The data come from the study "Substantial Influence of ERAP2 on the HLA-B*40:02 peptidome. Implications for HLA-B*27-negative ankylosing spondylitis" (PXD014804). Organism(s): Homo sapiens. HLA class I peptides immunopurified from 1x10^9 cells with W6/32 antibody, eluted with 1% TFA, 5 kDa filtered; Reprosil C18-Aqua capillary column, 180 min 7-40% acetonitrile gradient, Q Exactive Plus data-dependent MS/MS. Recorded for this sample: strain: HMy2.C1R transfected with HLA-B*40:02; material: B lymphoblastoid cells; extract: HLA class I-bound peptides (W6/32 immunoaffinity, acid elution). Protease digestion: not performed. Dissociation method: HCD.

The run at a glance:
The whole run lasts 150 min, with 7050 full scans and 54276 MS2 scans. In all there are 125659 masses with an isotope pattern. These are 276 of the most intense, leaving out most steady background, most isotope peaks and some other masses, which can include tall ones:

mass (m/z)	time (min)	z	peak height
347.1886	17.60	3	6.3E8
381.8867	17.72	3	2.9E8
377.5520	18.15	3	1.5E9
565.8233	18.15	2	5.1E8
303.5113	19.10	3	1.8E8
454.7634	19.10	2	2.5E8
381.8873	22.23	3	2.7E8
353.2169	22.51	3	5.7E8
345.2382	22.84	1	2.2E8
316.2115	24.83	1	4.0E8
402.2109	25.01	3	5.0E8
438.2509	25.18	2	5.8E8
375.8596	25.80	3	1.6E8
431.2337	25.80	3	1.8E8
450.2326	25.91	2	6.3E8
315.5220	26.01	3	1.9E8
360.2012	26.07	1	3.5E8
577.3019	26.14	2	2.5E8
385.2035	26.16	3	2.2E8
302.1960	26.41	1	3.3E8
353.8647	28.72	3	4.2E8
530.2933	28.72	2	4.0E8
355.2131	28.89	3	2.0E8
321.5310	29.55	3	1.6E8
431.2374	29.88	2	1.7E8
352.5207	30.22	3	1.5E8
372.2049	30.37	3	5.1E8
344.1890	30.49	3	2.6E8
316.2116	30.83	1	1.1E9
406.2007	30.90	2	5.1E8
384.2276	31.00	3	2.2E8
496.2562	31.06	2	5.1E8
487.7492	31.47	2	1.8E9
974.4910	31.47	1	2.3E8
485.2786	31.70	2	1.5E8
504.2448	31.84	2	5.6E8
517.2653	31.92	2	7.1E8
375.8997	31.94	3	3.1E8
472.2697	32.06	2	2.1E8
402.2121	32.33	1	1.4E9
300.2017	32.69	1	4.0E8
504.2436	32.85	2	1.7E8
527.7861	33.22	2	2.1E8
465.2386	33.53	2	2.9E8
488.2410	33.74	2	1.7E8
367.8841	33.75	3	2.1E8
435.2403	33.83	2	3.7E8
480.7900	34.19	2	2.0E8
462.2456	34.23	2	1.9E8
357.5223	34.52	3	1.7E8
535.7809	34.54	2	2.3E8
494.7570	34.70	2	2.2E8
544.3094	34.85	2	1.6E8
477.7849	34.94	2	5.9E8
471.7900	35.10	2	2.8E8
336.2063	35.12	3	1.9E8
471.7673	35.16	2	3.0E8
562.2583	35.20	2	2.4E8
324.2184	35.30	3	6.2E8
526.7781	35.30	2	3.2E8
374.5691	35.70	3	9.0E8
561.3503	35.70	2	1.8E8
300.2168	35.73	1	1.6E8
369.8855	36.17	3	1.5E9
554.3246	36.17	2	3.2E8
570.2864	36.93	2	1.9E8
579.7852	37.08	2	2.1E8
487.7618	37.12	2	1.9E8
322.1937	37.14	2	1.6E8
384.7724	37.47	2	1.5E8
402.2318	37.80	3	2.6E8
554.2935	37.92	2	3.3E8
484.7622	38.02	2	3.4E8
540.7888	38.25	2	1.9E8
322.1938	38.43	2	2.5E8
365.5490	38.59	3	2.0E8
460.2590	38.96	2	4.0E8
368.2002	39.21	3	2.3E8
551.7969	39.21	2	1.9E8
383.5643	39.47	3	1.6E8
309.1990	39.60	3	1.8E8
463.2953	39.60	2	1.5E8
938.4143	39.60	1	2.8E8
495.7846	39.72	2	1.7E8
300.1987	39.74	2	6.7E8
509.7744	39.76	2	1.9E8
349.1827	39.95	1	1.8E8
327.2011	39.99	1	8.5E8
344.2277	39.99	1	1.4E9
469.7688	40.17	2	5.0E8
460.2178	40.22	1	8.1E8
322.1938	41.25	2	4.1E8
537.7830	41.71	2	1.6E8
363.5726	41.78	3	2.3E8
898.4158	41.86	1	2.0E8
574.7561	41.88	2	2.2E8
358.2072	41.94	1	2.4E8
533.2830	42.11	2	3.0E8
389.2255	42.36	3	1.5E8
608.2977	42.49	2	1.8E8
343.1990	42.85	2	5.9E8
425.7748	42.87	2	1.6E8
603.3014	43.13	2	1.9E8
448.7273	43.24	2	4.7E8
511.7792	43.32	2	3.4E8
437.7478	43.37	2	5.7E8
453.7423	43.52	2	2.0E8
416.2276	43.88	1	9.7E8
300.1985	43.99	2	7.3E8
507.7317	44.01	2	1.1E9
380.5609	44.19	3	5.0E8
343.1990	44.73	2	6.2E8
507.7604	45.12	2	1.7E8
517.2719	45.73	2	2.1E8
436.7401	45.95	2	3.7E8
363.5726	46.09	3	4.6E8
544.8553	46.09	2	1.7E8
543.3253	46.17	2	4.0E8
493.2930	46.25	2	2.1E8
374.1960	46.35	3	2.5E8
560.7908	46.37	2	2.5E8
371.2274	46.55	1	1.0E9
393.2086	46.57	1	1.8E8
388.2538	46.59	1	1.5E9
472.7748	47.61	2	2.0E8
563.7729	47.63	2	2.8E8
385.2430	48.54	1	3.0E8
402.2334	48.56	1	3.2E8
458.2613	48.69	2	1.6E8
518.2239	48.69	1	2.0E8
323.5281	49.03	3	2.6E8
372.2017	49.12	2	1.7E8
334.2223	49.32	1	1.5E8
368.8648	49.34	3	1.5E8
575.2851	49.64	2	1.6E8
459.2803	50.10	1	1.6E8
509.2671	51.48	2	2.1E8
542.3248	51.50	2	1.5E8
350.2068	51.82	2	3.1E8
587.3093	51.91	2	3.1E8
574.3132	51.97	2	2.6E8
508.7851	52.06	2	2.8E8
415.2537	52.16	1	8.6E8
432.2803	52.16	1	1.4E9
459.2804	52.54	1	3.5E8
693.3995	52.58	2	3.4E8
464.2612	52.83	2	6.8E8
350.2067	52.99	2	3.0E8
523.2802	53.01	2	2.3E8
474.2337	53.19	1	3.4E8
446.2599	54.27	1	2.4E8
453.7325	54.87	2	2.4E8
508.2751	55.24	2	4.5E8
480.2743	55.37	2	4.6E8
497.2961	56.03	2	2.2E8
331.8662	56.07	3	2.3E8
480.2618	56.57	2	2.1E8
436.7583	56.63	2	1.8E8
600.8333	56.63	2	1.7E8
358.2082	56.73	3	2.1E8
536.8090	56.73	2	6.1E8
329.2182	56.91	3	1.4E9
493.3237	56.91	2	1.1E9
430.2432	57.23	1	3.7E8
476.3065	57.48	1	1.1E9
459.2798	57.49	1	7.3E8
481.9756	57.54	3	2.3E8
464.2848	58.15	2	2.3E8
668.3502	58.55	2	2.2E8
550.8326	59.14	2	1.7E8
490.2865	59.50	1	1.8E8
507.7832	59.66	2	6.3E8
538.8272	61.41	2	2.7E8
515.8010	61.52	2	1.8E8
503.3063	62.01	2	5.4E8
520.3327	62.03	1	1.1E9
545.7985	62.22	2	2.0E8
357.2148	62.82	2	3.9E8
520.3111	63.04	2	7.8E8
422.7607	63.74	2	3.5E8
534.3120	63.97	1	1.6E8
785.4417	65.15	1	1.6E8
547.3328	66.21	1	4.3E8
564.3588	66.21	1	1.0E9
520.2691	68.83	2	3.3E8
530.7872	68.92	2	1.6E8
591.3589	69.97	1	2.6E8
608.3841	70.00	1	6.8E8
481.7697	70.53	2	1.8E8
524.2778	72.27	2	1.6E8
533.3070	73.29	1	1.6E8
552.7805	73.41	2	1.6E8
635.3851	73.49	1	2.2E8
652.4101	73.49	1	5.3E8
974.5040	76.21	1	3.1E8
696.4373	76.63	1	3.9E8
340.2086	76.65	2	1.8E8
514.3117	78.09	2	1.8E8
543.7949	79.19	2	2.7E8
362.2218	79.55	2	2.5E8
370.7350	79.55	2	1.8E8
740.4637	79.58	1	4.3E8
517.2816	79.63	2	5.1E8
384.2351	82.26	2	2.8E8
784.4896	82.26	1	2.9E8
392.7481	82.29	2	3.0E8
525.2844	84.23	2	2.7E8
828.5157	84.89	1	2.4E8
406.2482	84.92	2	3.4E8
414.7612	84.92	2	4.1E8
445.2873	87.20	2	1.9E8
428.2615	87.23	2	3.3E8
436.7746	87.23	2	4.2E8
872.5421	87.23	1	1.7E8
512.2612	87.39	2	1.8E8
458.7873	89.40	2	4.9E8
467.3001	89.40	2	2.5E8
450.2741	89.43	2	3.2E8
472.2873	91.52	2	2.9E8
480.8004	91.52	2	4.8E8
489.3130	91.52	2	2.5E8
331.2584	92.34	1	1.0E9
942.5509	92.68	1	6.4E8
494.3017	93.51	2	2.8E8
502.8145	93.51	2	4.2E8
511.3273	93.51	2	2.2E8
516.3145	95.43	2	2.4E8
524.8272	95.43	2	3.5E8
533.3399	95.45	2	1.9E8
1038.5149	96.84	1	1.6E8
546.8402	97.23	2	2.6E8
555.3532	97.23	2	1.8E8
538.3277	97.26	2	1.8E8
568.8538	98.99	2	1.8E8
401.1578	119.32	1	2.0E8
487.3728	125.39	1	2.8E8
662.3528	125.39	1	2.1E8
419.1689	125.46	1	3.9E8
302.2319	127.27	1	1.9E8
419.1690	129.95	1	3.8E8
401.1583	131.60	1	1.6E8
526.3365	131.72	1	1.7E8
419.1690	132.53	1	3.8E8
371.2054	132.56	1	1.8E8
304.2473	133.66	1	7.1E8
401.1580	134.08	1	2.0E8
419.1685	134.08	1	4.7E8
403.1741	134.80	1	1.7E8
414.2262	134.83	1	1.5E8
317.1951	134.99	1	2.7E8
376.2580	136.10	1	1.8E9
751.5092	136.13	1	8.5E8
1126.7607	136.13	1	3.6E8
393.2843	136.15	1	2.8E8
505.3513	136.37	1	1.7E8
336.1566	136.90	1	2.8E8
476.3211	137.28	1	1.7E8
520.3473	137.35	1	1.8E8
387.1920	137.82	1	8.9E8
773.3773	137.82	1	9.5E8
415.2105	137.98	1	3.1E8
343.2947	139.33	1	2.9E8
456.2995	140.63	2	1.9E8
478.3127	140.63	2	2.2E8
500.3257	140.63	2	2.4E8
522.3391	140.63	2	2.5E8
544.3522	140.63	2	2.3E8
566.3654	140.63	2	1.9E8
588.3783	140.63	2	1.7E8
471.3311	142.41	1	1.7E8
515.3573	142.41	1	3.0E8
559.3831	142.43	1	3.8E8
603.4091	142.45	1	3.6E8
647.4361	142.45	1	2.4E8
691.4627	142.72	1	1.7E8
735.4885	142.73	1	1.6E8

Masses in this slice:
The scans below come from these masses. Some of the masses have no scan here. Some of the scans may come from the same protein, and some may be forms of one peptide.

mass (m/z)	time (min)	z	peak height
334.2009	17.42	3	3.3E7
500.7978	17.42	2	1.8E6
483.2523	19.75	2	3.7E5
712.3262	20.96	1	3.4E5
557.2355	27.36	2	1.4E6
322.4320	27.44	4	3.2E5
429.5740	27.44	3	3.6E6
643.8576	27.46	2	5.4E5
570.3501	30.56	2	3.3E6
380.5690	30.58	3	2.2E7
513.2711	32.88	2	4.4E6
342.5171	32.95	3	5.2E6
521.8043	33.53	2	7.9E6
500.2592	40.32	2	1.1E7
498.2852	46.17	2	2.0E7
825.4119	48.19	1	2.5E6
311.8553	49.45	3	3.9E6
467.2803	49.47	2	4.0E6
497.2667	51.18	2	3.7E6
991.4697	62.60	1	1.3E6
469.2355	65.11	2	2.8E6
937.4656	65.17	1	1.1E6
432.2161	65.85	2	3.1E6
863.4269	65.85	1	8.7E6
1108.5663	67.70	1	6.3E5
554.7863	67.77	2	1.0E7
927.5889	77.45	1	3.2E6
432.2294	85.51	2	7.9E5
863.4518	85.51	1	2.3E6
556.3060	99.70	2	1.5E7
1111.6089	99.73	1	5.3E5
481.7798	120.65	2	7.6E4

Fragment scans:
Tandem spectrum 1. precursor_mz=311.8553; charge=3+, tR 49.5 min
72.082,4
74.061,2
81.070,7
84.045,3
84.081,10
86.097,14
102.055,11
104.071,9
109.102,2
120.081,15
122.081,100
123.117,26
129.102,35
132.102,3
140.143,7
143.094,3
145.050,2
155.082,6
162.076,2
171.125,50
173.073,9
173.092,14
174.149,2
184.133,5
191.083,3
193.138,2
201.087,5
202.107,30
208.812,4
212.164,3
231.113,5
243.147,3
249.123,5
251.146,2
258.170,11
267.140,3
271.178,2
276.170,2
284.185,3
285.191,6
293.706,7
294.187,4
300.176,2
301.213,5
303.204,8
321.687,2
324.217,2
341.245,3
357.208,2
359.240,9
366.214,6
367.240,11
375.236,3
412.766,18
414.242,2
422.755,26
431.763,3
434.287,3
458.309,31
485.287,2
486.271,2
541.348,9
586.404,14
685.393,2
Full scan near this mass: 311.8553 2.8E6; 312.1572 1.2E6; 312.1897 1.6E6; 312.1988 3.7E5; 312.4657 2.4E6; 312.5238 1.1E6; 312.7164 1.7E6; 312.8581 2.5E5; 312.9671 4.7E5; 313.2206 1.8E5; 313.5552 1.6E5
Leading candidate: AEFKVRAL
Chance of being right: 99%
Fragment ions:
mz,ion
72.082,V immonium
84.045,E-H2O immonium
84.081,K-NH3 immonium
86.097,L/I immonium
102.055,E immonium
120.081,F immonium
132.102,y1
173.092,a2
201.087,b2
285.191,y5-NH3 2+
293.706,y5 2+
357.208,b6-H2O 2+
359.240,y3
366.214,b6 2+
367.240,y6 2+
375.236,internal FKV
422.755,y7-H2O 2+
431.763,y7 2+
458.309,y4
586.404,y5

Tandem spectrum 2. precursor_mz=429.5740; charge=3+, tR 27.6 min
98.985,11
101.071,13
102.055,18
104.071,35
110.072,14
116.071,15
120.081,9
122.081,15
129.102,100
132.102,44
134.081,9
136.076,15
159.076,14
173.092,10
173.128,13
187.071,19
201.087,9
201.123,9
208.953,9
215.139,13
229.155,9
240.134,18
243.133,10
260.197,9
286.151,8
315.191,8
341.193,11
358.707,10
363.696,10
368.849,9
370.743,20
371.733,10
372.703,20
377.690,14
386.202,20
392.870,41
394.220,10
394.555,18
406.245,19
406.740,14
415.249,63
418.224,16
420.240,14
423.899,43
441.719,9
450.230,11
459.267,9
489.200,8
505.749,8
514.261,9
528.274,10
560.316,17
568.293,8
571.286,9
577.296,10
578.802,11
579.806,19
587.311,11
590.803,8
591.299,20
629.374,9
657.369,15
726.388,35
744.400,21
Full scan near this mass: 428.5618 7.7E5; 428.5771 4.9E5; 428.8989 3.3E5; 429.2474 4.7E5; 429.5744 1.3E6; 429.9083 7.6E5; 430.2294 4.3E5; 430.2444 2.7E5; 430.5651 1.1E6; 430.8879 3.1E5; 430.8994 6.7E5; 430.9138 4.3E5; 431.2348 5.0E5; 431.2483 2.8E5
Leading candidate: KERELDQQKL
Chance of being right: 99%
Fragment ions:
mz,ion
101.071,Q immonium
102.055,E immonium
132.102,y1
240.134,b2-H2O
260.197,y2
377.690,b6-NH3 2+
386.202,b6 2+
423.899,precursor-NH3 3+
441.719,b7-NH3 2+
450.230,b7 2+
505.749,b8-NH3 2+
514.261,b8 2+
571.286,y9-NH3 2+
579.806,y9 2+

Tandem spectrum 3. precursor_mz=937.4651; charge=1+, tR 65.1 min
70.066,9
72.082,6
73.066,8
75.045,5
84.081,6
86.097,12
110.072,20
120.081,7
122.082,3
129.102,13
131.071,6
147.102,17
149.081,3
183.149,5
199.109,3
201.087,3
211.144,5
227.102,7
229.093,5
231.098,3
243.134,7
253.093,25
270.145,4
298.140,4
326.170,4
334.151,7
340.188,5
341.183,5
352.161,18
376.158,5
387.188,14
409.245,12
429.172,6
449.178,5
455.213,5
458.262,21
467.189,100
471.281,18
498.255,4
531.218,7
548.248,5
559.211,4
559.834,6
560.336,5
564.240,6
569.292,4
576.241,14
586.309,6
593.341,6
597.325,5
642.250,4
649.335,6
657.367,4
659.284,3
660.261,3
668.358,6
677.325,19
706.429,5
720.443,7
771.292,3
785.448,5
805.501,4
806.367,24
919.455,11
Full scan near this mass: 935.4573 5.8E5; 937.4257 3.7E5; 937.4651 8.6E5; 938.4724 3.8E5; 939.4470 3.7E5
Leading candidate: HDVDPIEL
Chance of being right: 99%
Fragment ions:
mz,ion
70.066,P immonium
72.082,V immonium
86.097,L/I immonium
110.072,H immonium
183.149,internal PI-CO
211.144,internal PI
243.134,y2-H2O
253.093,b2
326.170,internal DPI
340.188,internal PIE
352.161,b3
449.178,b4-H2O
455.213,internal DPIE
467.189,b4
471.281,y4
564.240,b5
586.309,y5
649.335,a6
677.325,b6
806.367,b7
919.455,precursor-H2O

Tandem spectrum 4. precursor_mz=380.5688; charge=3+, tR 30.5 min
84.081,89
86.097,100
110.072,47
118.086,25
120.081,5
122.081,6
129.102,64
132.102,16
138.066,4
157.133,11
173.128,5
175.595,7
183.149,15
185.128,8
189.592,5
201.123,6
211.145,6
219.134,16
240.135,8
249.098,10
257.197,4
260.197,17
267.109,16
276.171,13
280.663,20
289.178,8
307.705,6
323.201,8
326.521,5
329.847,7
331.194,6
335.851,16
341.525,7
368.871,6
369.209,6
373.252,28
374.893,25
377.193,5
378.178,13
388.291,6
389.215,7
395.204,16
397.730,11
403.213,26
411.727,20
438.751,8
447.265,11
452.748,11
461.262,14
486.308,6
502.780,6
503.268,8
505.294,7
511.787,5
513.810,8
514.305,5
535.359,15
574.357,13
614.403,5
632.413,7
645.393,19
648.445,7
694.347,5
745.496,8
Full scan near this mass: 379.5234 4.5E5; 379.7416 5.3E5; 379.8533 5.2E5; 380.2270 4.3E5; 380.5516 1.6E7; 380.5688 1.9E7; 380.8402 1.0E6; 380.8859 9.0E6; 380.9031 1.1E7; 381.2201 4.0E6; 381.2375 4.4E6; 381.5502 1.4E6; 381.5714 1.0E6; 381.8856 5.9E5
Leading candidate: KEHPLFKKL
Chance of being right: 99%
Fragment ions:
mz,ion
84.081,K-NH3 immonium
86.097,L/I immonium
110.072,H immonium
120.081,F immonium
132.102,y1
189.592,b3-NH3 2+
240.135,b2-H2O
260.197,y2
373.252,y6 2+
374.893,precursor-NH3 3+
377.193,b3-H2O
378.178,b3-NH3
388.291,y3
395.204,b3
486.308,internal PLFK
535.359,y4
614.403,internal PLFKK
648.445,y5
745.496,y6

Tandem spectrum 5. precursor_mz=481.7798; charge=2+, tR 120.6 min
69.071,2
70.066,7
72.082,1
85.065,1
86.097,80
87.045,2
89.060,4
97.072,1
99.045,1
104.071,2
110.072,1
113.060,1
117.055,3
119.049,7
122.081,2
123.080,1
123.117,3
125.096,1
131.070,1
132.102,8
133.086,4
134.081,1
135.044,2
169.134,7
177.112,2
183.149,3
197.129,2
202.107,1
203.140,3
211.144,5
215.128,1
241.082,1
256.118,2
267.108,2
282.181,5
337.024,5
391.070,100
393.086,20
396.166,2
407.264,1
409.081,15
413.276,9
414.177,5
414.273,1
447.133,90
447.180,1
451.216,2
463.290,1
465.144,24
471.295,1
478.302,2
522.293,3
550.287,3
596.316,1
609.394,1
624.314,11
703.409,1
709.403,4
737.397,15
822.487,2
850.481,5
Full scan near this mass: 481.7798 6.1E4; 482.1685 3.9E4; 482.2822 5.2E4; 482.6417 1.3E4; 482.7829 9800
Leading candidate: (-17.03)-QELPVPLAL
Chance of being right: 98%
Fragment ions:
mz,ion
70.066,P immonium
72.082,V immonium
86.097,L/I immonium
132.102,y1
203.140,y2
241.082,b2
282.181,internal PLA
407.264,internal LPVP
413.276,y4
451.216,b4
478.302,internal PVPLA
522.293,a5
550.287,b5
609.394,y6

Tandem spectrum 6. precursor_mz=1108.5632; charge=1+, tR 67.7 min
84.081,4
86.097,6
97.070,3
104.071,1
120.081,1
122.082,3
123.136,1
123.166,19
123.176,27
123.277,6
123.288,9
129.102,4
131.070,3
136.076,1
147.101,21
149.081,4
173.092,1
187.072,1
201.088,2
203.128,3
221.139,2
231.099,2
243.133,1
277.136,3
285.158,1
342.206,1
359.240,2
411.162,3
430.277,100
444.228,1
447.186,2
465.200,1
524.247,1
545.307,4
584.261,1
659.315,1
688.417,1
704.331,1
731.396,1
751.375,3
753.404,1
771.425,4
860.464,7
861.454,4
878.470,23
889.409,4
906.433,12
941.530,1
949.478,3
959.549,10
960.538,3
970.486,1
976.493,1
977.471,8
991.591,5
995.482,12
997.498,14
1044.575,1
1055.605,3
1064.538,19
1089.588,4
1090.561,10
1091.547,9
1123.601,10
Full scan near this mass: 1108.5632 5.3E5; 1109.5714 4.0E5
Leading candidate: TEFSVDARAL
Chance of being right: 99%
Fragment ions:
mz,ion
86.097,L/I immonium
120.081,F immonium
187.072,internal DA
231.099,b2
359.240,y3
430.277,y4
465.200,b4
545.307,y5
731.396,y7
860.464,y8-H2O
861.454,y8-NH3
878.470,y8
889.409,b8-NH3
906.433,b8
949.478,a9
977.471,b9
1090.561,precursor-H2O
1091.547,precursor-NH3

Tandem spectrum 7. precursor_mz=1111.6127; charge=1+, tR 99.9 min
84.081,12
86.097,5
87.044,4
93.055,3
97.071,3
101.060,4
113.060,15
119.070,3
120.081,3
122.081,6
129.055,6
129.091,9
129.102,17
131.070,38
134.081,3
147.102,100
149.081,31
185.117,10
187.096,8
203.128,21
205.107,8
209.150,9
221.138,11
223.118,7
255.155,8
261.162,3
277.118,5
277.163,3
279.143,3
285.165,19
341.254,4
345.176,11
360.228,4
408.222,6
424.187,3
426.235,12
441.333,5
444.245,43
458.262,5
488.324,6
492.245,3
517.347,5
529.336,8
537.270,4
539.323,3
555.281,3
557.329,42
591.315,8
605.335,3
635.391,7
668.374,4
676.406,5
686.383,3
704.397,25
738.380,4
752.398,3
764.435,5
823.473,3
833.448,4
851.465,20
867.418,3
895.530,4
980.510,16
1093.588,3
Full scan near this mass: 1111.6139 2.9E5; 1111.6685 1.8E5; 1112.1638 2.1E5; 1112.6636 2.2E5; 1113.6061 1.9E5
Leading candidate: SEKVIFFEL
Chance of being right: 90%
Fragment ions:
mz,ion
84.081,K-NH3 immonium
86.097,L/I immonium
120.081,F immonium
341.254,internal KVI
345.176,b3
360.228,internal VIF
424.187,internal FFE
426.235,b4-H2O
444.245,b4
488.324,internal KVIF
529.336,a5
537.270,y4-H2O
539.323,b5-H2O
555.281,y4
557.329,b5
676.406,a6
686.383,b6-H2O
704.397,b6
823.473,a7
833.448,b7-H2O
851.465,b7
895.530,y7
980.510,b8
1093.588,precursor-H2O

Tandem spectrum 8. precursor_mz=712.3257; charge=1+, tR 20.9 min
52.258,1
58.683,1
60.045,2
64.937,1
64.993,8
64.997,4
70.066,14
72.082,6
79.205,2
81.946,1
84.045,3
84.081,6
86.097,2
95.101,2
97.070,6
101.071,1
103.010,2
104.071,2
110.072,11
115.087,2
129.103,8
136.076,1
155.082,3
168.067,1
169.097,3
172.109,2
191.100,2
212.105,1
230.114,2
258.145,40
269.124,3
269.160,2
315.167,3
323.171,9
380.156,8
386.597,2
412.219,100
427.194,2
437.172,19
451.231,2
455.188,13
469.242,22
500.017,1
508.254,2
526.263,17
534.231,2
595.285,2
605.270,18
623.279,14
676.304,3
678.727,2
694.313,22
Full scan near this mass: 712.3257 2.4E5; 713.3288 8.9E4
Leading candidate: GEGGPGPAA
Chance of being right: 99%
Fragment ions:
mz,ion
70.066,P immonium
84.045,E-H2O immonium
155.082,internal GP
169.097,internal PA
212.105,internal GGP
258.145,y3
269.124,internal GGPG
315.167,y4
323.171,internal PGPA
380.156,b5-H2O
412.219,y5
427.194,a6
455.188,b6
469.242,y6
526.263,y7
534.231,b7-H2O
595.285,a8
605.270,b8-H2O
623.279,b8
694.313,precursor-H2O

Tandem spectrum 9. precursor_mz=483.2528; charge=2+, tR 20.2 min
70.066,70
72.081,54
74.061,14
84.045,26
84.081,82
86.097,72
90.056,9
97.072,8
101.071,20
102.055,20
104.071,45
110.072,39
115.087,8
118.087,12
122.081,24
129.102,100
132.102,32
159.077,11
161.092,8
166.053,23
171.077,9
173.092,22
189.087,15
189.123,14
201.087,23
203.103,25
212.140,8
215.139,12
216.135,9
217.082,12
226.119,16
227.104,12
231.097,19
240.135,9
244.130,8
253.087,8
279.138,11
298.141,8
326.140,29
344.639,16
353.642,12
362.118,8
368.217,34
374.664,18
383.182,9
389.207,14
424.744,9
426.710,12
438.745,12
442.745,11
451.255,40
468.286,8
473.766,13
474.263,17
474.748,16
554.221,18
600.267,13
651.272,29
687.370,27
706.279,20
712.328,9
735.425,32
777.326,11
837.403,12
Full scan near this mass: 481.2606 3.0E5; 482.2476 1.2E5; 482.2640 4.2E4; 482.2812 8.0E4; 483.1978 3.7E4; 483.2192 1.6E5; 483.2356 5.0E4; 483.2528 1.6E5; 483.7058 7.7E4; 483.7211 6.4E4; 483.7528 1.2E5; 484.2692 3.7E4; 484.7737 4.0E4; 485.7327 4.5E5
Leading candidate: KDKSEVM(+15.99)L
Chance of being right: 60%
Also possible: KDVESKM(+15.99)L - 10%; anything else - 30%
Another sequence also explains some of the peaks.
Fragment ions (top candidate):
mz,ion
72.081,V immonium
84.045,E-H2O immonium
84.081,K-NH3 immonium
86.097,L/I immonium
102.055,E immonium
132.102,y1
215.139,y2-CH4SO
216.135,a2
226.119,b2-H2O
227.104,b2-NH3
244.130,b2
279.138,y2
451.255,precursor-CH4SO 2+
687.370,b6
837.403,y7

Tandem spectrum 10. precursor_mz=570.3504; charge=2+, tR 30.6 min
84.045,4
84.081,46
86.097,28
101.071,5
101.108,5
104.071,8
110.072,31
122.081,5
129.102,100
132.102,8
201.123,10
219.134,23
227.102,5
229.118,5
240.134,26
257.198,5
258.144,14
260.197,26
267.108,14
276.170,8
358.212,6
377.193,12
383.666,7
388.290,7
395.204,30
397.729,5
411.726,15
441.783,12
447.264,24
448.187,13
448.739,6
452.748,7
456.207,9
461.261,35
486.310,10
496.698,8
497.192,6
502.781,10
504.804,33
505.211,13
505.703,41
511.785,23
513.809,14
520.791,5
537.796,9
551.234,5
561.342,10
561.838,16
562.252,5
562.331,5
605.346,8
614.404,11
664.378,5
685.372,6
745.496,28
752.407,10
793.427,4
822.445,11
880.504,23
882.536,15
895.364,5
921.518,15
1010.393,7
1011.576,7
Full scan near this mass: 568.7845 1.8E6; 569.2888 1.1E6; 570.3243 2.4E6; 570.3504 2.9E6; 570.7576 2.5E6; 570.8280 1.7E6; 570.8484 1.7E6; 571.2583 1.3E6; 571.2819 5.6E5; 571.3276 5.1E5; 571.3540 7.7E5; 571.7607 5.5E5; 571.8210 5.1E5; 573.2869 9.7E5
The same neutral mass as scan 4, at another charge and at about the same time. Recurring here: that scan's b3, y1, y2, y3 and y6.
Leading candidate: KEHPLFKKL
Chance of being right: 99%
Fragment ions:
mz,ion
84.045,E-H2O immonium
84.081,K-NH3 immonium
86.097,L/I immonium
101.108,a1
110.072,H immonium
132.102,y1
240.134,b2-H2O
258.144,b2
260.197,y2
358.212,internal PLF
377.193,b3-H2O
388.290,y3
395.204,b3
441.783,y7 2+
486.310,internal PLFK
504.804,b8 2+
561.342,precursor-H2O 2+
561.838,precursor-NH3 2+
605.346,b5
614.404,internal PLFKK
745.496,y6
752.407,b6
880.504,b7

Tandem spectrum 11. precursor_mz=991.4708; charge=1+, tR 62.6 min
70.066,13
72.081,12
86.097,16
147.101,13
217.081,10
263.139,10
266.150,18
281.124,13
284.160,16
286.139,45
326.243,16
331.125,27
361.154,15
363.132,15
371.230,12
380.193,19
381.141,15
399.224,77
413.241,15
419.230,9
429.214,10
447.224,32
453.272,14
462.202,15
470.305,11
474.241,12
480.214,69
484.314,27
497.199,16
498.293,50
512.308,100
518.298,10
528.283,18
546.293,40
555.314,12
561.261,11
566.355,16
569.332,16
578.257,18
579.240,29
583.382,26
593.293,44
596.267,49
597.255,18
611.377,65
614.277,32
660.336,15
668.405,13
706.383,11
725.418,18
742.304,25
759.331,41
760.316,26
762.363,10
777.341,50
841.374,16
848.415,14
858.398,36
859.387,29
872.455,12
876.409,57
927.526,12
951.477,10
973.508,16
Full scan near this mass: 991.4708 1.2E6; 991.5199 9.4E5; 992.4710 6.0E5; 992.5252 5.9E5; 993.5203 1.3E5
Leading candidate: SENPSVYVP
Chance of being right: 99%
Fragment ions:
mz,ion
70.066,P immonium
72.081,V immonium
217.081,b2
266.150,internal PSV-H2O
284.160,internal PSV
331.125,b3
447.224,internal PSVY
497.199,b5-H2O
546.293,y5-H2O
596.267,b6-H2O
597.255,b6-NH3
614.277,b6
759.331,b7-H2O
760.316,b7-NH3
777.341,b7
848.415,a8
858.398,b8-H2O
859.387,b8-NH3
876.409,b8
Apparently also in the isolation window: GEVILVGGM(+15.99)T [z=1] - b3 286.139, y4 381.141, b4 399.224, y5 480.214, b5 512.308, y6 593.293, b6 611.377, y7 706.383, b8 725.418, b9 872.455

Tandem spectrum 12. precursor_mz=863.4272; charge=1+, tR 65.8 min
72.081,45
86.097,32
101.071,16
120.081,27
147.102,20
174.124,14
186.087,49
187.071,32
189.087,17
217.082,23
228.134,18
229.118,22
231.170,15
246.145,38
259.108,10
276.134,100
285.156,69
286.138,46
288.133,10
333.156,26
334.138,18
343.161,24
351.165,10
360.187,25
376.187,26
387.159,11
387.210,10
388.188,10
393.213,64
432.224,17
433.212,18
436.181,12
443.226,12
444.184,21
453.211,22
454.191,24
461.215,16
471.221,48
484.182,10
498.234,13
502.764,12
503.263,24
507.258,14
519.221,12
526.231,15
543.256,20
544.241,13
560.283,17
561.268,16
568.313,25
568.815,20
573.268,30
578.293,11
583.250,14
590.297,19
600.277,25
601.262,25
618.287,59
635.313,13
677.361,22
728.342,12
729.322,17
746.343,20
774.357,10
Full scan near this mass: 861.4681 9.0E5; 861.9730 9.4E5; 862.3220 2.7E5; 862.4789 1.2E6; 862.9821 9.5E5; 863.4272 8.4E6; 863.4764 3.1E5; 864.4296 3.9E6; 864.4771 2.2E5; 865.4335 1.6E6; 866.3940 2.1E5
Leading candidate: GEVGQFQV
Chance of being right: 99%
Fragment ions:
mz,ion
72.081,V immonium
101.071,Q immonium
120.081,F immonium
187.071,b2
228.134,y2-H2O
246.145,y2
285.156,internal VGQ
286.138,b3
333.156,internal GQF
343.161,b4
393.213,y3
432.224,internal VGQF
443.226,a5
453.211,b5-H2O
454.191,b5-NH3
461.215,internal GQFQ
471.221,b5
503.263,y4-H2O
561.268,y5-NH3
578.293,y5
590.297,a6
600.277,b6-H2O
601.262,b6-NH3
618.287,b6
677.361,y6
728.342,b7-H2O
729.322,b7-NH3
746.343,b7

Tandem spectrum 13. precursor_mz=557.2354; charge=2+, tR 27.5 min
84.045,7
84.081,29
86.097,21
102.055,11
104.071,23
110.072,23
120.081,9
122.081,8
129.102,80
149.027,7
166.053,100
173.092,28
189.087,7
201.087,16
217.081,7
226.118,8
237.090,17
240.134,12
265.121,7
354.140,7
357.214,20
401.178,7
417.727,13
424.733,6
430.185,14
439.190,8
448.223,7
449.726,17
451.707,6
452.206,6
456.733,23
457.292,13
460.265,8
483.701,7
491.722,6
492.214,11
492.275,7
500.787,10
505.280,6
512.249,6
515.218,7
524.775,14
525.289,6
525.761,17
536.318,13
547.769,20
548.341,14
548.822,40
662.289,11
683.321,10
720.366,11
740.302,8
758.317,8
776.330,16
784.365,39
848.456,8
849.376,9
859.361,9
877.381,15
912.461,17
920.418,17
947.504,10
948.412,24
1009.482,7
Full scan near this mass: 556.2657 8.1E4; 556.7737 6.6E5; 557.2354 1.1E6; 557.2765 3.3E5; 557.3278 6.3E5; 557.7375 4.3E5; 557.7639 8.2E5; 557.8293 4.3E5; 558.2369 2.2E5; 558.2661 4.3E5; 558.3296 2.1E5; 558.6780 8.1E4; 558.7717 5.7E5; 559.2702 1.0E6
Leading candidate: REDNFNTAM(+15.99)
Chance of being right: 99%
Fragment ions:
mz,ion
84.045,E-H2O immonium
102.055,E immonium
120.081,F immonium
166.053,y1
173.092,y2-CH4SO
237.090,y2
401.178,b3
430.185,b7-H2O 2+
439.190,b7 2+
515.218,b4
662.289,b5
758.317,b6-H2O
776.330,b6
859.361,b7-H2O
877.381,b7
920.418,a8
948.412,b8

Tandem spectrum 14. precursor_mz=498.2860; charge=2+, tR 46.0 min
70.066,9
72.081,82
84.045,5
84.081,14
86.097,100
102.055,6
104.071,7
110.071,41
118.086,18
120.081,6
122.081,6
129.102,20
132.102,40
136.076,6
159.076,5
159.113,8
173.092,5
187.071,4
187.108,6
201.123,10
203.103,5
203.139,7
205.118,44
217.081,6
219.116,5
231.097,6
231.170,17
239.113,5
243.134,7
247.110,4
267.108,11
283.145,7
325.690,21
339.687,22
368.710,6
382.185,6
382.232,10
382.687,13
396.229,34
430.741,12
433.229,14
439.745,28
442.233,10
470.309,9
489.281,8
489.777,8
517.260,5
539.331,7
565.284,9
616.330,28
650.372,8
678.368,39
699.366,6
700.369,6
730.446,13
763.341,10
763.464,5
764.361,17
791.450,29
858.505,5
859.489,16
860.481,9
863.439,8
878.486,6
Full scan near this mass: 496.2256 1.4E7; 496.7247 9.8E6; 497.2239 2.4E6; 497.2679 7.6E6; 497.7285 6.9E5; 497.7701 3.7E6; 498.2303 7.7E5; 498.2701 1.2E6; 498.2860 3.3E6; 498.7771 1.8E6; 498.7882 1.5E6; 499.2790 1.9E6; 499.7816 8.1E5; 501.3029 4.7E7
Leading candidate: HERAAILSV
Chance of being right: 99%
Fragment ions:
mz,ion
72.081,V immonium
84.045,E-H2O immonium
86.097,L/I immonium
102.055,E immonium
110.071,H immonium
118.086,y1
187.108,y2-H2O
201.123,internal LS
205.118,y2
239.113,a2
267.108,b2
283.145,b5 2+
339.687,b6 2+
396.229,b7 2+
430.741,b8-H2O 2+
439.745,b8 2+
489.281,precursor-H2O 2+
565.284,b5
650.372,a6
678.368,b6
791.450,b7
858.505,y8
860.481,b8-H2O
878.486,b8

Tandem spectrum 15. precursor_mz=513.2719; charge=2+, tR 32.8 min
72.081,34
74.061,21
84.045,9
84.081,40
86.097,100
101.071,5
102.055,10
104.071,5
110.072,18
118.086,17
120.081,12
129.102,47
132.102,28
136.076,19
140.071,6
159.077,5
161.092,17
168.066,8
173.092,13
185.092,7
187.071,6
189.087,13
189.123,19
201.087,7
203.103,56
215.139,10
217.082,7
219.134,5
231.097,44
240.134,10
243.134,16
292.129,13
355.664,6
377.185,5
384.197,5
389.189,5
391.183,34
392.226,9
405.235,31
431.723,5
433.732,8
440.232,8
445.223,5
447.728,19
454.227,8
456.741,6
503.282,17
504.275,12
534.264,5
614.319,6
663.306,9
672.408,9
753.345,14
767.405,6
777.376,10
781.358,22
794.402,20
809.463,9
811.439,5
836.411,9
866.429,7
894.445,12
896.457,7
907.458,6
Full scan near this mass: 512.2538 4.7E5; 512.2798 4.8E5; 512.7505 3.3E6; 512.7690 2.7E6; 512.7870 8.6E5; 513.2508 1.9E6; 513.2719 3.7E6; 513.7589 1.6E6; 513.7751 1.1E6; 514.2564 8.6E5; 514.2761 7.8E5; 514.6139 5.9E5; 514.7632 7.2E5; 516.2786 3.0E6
Leading candidate: SEHERAAIL
Chance of being right: 95%
Fragment ions:
mz,ion
84.045,E-H2O immonium
86.097,L/I immonium
102.055,E immonium
110.072,H immonium
132.102,y1
189.087,a2
217.082,b2
355.664,b6 2+
391.183,b7 2+
405.235,y7 2+
447.728,b8 2+
672.408,y6
781.358,b7
809.463,y7
894.445,b8

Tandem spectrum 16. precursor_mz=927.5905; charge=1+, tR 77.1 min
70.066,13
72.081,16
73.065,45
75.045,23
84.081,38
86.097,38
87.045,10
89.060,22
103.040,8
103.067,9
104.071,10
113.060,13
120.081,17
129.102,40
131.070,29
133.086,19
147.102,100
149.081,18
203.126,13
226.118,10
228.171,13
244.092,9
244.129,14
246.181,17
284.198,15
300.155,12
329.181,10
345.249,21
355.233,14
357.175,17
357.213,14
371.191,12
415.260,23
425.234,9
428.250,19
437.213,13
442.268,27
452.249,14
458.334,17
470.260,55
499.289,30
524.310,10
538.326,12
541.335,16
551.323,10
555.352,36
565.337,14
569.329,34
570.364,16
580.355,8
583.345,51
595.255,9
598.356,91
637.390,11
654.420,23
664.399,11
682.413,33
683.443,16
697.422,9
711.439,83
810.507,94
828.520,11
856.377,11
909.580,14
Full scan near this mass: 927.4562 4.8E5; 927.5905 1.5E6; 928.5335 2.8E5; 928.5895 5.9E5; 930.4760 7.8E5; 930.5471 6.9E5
Leading candidate: GEGLLIVKV
Chance of being right: 90%
Fragment ions:
mz,ion
72.081,V immonium
84.081,K-NH3 immonium
86.097,L/I immonium
228.171,y2-H2O
244.092,b3
246.181,y2
284.198,internal GLL
300.155,internal EGL
329.181,a4
345.249,y3
357.175,b4
442.268,a5
452.249,b5-H2O
458.334,y4
470.260,b5
555.352,a6
565.337,b6-H2O
583.345,b6
654.420,a7
664.399,b7-H2O
682.413,b7
810.507,b8
909.580,precursor-H2O

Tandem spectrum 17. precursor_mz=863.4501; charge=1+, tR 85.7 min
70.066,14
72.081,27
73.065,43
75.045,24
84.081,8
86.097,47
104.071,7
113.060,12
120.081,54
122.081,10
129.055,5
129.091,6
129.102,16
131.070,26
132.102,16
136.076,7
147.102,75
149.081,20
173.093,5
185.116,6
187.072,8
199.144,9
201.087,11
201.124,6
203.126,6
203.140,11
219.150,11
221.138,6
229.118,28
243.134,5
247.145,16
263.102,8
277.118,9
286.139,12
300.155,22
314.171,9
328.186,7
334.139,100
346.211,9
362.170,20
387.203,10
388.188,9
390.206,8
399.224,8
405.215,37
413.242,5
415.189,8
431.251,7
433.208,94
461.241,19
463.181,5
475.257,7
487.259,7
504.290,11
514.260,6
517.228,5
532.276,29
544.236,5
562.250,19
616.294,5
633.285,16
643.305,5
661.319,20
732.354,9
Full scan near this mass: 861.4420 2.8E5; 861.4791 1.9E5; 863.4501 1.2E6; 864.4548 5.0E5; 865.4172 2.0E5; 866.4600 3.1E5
Leading candidate: ADFVVEAI
Chance of being right: 90%
Fragment ions:
mz,ion
72.081,V immonium
86.097,L/I immonium
120.081,F immonium
132.102,y1
187.072,b2
203.140,y2
300.155,internal VEA
314.171,y3-H2O
328.186,internal VVE
334.139,b3
346.211,internal FVV
362.170,internal DFV
399.224,internal VVEA
405.215,a4
413.242,y4-H2O
431.251,y4
433.208,b4
461.241,internal DFVV
475.257,internal FVVE
514.260,b5-H2O
532.276,b5
643.305,b6-H2O
661.319,b6
732.354,b7

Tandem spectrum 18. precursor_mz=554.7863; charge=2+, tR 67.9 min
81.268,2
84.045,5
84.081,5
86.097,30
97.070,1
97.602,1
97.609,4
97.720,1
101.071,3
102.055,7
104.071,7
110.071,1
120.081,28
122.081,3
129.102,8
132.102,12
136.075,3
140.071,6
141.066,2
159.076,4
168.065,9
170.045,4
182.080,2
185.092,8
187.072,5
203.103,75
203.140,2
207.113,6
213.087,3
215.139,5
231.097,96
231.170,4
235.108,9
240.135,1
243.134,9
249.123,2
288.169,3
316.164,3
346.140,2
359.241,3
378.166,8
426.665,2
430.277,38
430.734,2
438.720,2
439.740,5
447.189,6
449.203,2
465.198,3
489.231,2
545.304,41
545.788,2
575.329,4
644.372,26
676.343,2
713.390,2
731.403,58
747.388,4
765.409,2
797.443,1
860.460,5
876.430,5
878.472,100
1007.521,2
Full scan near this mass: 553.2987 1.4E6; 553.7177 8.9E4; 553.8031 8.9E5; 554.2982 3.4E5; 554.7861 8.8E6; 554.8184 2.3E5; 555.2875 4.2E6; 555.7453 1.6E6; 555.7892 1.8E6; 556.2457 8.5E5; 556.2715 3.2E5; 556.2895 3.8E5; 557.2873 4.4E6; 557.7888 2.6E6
The same neutral mass as scan 6, in a different charge state and at about the same time. The peaks in common include scan 6's b2, b4, y3, y4, y5, y7 and y8.
Leading candidate: TEFSVDARAL
Chance of being right: 99%
Fragment ions:
mz,ion
84.045,E-H2O immonium
86.097,L/I immonium
102.055,E immonium
120.081,F immonium
132.102,y1
159.076,internal DA-CO
187.072,internal DA
203.103,a2
203.140,y2
207.113,internal FS-CO
213.087,b2-H2O
231.097,b2
235.108,internal FS
359.241,y3
378.166,b3
430.277,y4
430.734,y8-H2O 2+
439.740,y8 2+
447.189,b4-H2O
449.203,internal FSVD
465.198,b4
545.304,y5
644.372,y6
713.390,y7-H2O
731.403,y7
860.460,y8-H2O
878.472,y8
1007.521,y9

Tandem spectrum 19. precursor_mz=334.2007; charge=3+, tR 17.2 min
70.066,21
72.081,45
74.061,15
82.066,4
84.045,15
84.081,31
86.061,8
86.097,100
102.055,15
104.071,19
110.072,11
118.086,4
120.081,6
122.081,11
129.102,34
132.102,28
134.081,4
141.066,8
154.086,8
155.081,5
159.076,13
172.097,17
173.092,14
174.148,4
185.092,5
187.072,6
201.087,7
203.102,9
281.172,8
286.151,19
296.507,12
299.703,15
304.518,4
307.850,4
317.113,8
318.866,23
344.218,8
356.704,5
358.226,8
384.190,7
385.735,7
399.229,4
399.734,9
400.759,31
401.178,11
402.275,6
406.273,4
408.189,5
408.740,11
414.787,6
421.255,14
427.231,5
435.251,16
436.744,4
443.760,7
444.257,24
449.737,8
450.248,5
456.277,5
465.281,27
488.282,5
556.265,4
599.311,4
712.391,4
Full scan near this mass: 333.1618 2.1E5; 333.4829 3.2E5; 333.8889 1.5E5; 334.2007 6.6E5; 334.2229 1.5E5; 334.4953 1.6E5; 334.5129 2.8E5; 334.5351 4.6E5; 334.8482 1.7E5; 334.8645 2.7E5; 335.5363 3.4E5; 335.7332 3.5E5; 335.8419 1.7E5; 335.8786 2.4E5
Leading candidate: REVKREAL
Chance of being right: 90%
Fragment ions:
mz,ion
72.081,V immonium
84.045,E-H2O immonium
84.081,K-NH3 immonium
86.097,L/I immonium
102.055,E immonium
132.102,y1
286.151,b2
358.226,y6 2+
399.734,b6 2+
435.251,b7 2+
488.282,y4

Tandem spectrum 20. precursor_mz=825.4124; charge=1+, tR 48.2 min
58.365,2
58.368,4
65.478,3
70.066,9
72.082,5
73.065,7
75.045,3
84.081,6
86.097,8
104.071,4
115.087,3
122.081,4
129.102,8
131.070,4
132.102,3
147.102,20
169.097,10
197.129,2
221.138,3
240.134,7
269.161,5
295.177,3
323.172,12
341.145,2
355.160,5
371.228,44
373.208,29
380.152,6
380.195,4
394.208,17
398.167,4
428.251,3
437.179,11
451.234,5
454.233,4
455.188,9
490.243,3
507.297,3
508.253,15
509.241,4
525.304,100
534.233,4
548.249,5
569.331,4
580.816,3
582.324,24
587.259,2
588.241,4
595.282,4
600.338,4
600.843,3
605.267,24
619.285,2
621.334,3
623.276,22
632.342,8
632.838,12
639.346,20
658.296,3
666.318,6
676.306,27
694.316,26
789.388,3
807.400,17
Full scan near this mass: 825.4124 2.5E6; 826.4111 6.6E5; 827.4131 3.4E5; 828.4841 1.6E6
Against scan 8, the neutral mass is about 113.09 Da heavier. Recurring here: that scan's b6 and b8. Moved by the same mass: scan 8's y3 to 371.228 (y4 here), y4 to 428.251 (y5 here), y5 to 525.304 (y6 here), y6 to 582.324 (y7 here), y7 to 639.346 (y8 here).
Leading candidate: GEGGPGPAAL
Chance of being right: 99%
Fragment ions:
mz,ion
70.066,P immonium
86.097,L/I immonium
132.102,y1
169.097,internal PA
240.134,internal PAA
323.172,internal PGPA
341.145,internal EGGP
371.228,y4
380.152,b5-H2O
394.208,internal PGPAA
398.167,b5
428.251,y5
437.179,b6-H2O
455.188,b6
525.304,y6
534.233,b7-H2O
582.324,y7
595.282,a8
605.267,b8-H2O
623.276,b8
639.346,y8
666.318,a9
676.306,b9-H2O
694.316,b9
807.400,precursor-H2O

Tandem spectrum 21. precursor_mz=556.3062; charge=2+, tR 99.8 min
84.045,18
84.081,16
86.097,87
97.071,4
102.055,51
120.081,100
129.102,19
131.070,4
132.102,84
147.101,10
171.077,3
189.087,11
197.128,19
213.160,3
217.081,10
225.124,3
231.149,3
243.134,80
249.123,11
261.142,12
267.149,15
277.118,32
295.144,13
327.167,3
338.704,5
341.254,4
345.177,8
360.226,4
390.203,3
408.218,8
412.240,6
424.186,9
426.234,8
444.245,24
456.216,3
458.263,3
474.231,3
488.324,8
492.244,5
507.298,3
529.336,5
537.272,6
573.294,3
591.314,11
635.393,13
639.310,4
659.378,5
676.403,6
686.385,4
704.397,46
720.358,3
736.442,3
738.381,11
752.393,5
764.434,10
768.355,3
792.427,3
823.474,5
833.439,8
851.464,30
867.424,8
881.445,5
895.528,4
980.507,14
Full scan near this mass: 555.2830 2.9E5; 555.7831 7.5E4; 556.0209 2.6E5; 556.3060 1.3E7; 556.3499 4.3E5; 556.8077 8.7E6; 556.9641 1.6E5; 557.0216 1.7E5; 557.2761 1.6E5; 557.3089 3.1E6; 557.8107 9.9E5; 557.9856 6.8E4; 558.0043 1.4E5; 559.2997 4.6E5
Same neutral mass as scan 7, at another charge and at about the same time. Shared peaks include scan 7's b3, b4, b6, b7, b8 and y7.
Leading candidate: SEKVIFFEL
Chance of being right: 85%
Also possible: SEKLVFFEL - 10%
Another sequence also explains some of the peaks.
Fragment ions (top candidate):
mz,ion
84.045,E-H2O immonium
84.081,K-NH3 immonium
86.097,L/I immonium
102.055,E immonium
120.081,F immonium
132.102,y1
189.087,a2
213.160,internal VI
217.081,b2
243.134,y2-H2O
249.123,internal FE-CO
261.142,y2
267.149,internal FF-CO
277.118,internal FE
295.144,internal FF
327.167,b3-H2O
341.254,internal KVI
345.177,b3
360.226,internal VIF
390.203,y3-H2O
424.186,internal FFE
426.234,b7 2+
444.245,b4
488.324,internal KVIF
507.298,internal VIFF
537.272,y4-H2O
676.403,a6
686.385,b6-H2O
704.397,b6
823.474,a7
851.464,b7
895.528,y7
980.507,b8

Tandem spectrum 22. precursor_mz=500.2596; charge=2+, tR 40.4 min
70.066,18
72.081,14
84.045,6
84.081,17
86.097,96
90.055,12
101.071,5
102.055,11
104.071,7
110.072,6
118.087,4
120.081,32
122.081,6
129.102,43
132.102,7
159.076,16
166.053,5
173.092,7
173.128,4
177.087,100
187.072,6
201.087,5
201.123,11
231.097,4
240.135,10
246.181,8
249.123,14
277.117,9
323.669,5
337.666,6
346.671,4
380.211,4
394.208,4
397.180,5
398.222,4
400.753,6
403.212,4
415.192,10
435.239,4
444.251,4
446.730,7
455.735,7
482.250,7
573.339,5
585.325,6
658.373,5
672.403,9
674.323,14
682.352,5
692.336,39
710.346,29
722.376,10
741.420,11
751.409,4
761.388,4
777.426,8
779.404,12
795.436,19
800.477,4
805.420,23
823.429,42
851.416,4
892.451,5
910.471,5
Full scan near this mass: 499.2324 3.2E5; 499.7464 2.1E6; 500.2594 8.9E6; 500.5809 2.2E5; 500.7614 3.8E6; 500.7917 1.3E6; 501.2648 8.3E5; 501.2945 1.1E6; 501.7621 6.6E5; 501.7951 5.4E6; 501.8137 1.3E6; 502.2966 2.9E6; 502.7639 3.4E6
Leading candidate: EERPPTLSA
Chance of being right: 99%
Fragment ions:
mz,ion
70.066,P immonium
84.045,E-H2O immonium
86.097,L/I immonium
90.055,y1
102.055,a1
159.076,y2-H2O
173.128,internal LS-CO
177.087,y2
201.123,internal LS
231.097,a2
346.671,b6-H2O 2+
397.180,b3-H2O
403.212,b7-H2O 2+
415.192,b3
446.730,b8-H2O 2+
455.735,b8 2+
585.325,y6
682.352,a6
692.336,b6-H2O
710.346,b6
741.420,y7
795.436,a7
805.420,b7-H2O
823.429,b7
892.451,b8-H2O
910.471,b8

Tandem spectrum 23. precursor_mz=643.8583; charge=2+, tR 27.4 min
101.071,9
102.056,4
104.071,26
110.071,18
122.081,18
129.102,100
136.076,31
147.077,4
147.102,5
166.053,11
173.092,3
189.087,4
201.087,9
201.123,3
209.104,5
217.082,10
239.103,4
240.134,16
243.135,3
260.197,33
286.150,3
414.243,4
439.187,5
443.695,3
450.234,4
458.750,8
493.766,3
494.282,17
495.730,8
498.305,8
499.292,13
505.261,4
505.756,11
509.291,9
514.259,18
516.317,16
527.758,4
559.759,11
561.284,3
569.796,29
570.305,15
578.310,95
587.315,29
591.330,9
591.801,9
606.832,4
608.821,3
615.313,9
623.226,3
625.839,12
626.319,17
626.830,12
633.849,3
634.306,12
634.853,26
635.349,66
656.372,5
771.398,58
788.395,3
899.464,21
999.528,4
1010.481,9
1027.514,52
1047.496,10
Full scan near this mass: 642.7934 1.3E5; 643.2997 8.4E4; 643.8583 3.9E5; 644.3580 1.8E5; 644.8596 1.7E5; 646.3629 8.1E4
Same neutral mass as scan 2, in a different charge state and at about the same time. Recurring here: scan 2's b7 2+, b8 2+ and y2.
Leading candidate: KERELDQQKL
Chance of being right: 99%
Fragment ions:
mz,ion
101.071,Q immonium
102.056,E immonium
240.134,b2-H2O
243.135,internal EL
260.197,y2
286.150,internal ER
414.243,b3
450.234,b7 2+
498.305,y4-H2O
499.292,y4-NH3
505.261,b8-H2O 2+
505.756,b8-NH3 2+
514.259,b8 2+
516.317,y4
569.796,b9-NH3 2+
578.310,b9 2+
634.853,precursor-H2O 2+
635.349,precursor-NH3 2+
656.372,b5
771.398,b6
899.464,b7
999.528,a8
1010.481,b8-NH3
1027.514,b8

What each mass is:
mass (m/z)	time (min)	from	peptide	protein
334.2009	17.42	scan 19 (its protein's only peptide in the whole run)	REVKREAL	ATP13A1 (rests on one peptide)
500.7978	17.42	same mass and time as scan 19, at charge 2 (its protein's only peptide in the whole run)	REVKREAL	ATP13A1 (rests on one peptide)
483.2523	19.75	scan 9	KDKSEVM(+15.99)L (uncertain)	-
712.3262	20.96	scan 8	GEGGPGPAA	TSR3
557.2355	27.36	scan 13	REDNFNTAM(+15.99)	MTREX
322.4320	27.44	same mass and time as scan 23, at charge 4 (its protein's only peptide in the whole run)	KERELDQQKL	E2F5 (rests on one peptide)
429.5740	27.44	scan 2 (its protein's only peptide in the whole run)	KERELDQQKL	E2F5 (rests on one peptide)
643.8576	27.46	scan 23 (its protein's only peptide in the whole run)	KERELDQQKL	E2F5 (rests on one peptide)
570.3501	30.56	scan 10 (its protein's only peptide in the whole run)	KEHPLFKKL	GRK6 (rests on one peptide)
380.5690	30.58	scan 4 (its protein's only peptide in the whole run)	KEHPLFKKL	GRK6 (rests on one peptide)
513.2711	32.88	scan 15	SEHERAAIL	NPRL3
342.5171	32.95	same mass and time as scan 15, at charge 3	SEHERAAIL	NPRL3
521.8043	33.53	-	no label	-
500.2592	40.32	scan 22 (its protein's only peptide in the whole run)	EERPPTLSA	AKIP1 (rests on one peptide)
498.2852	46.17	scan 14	HERAAILSV	NPRL3
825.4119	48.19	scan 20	GEGGPGPAAL	TSR3
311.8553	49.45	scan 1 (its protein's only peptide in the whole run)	AEFKVRAL	DNAJC12 (rests on one peptide)
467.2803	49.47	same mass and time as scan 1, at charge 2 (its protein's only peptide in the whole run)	AEFKVRAL	DNAJC12 (rests on one peptide)
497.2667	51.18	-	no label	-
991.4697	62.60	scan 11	SENPSVYVP	U2AF2
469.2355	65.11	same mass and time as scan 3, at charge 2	HDVDPIEL	RPL7A
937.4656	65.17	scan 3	HDVDPIEL	RPL7A
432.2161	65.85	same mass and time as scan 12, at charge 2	GEVGQFQV	FLNA
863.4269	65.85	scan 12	GEVGQFQV	FLNA
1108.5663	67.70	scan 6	TEFSVDARAL	FLNA
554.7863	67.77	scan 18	TEFSVDARAL	FLNA
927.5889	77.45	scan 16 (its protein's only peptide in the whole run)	GEGLLIVKV	ZNF213 (rests on one peptide)
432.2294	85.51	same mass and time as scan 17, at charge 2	ADFVVEAI	FLNA (or a close relative)
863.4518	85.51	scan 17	ADFVVEAI	FLNA (or a close relative)
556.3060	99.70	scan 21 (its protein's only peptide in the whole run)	SEKVIFFEL	TMED5 (rests on one peptide)
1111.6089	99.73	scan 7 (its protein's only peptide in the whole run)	SEKVIFFEL	TMED5 (rests on one peptide)
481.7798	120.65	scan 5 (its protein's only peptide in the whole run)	(-17.03)-QELPVPLAL	NOD2 (rests on one peptide)

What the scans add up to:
- Scans 6, 12, 17 and 18: 3 peptides of Filamin-A (FLNA, P21333). These scans cover residues 595-602, 1176-1183 and 1276-1285 of its 2647 residues. 1 of the peptides could also come from a close relative.
- Scans 8 and 20: 2 peptides of 18S rRNA aminocarboxypropyltransferase (TSR3, Q9UJK0). These scans cover residues 47-56 of its 312 residues.
- Scans 14 and 15: 2 peptides of GATOR1 complex protein NPRL3 (NPRL3, Q12980). These scans cover residues 491-501 of its 569 residues.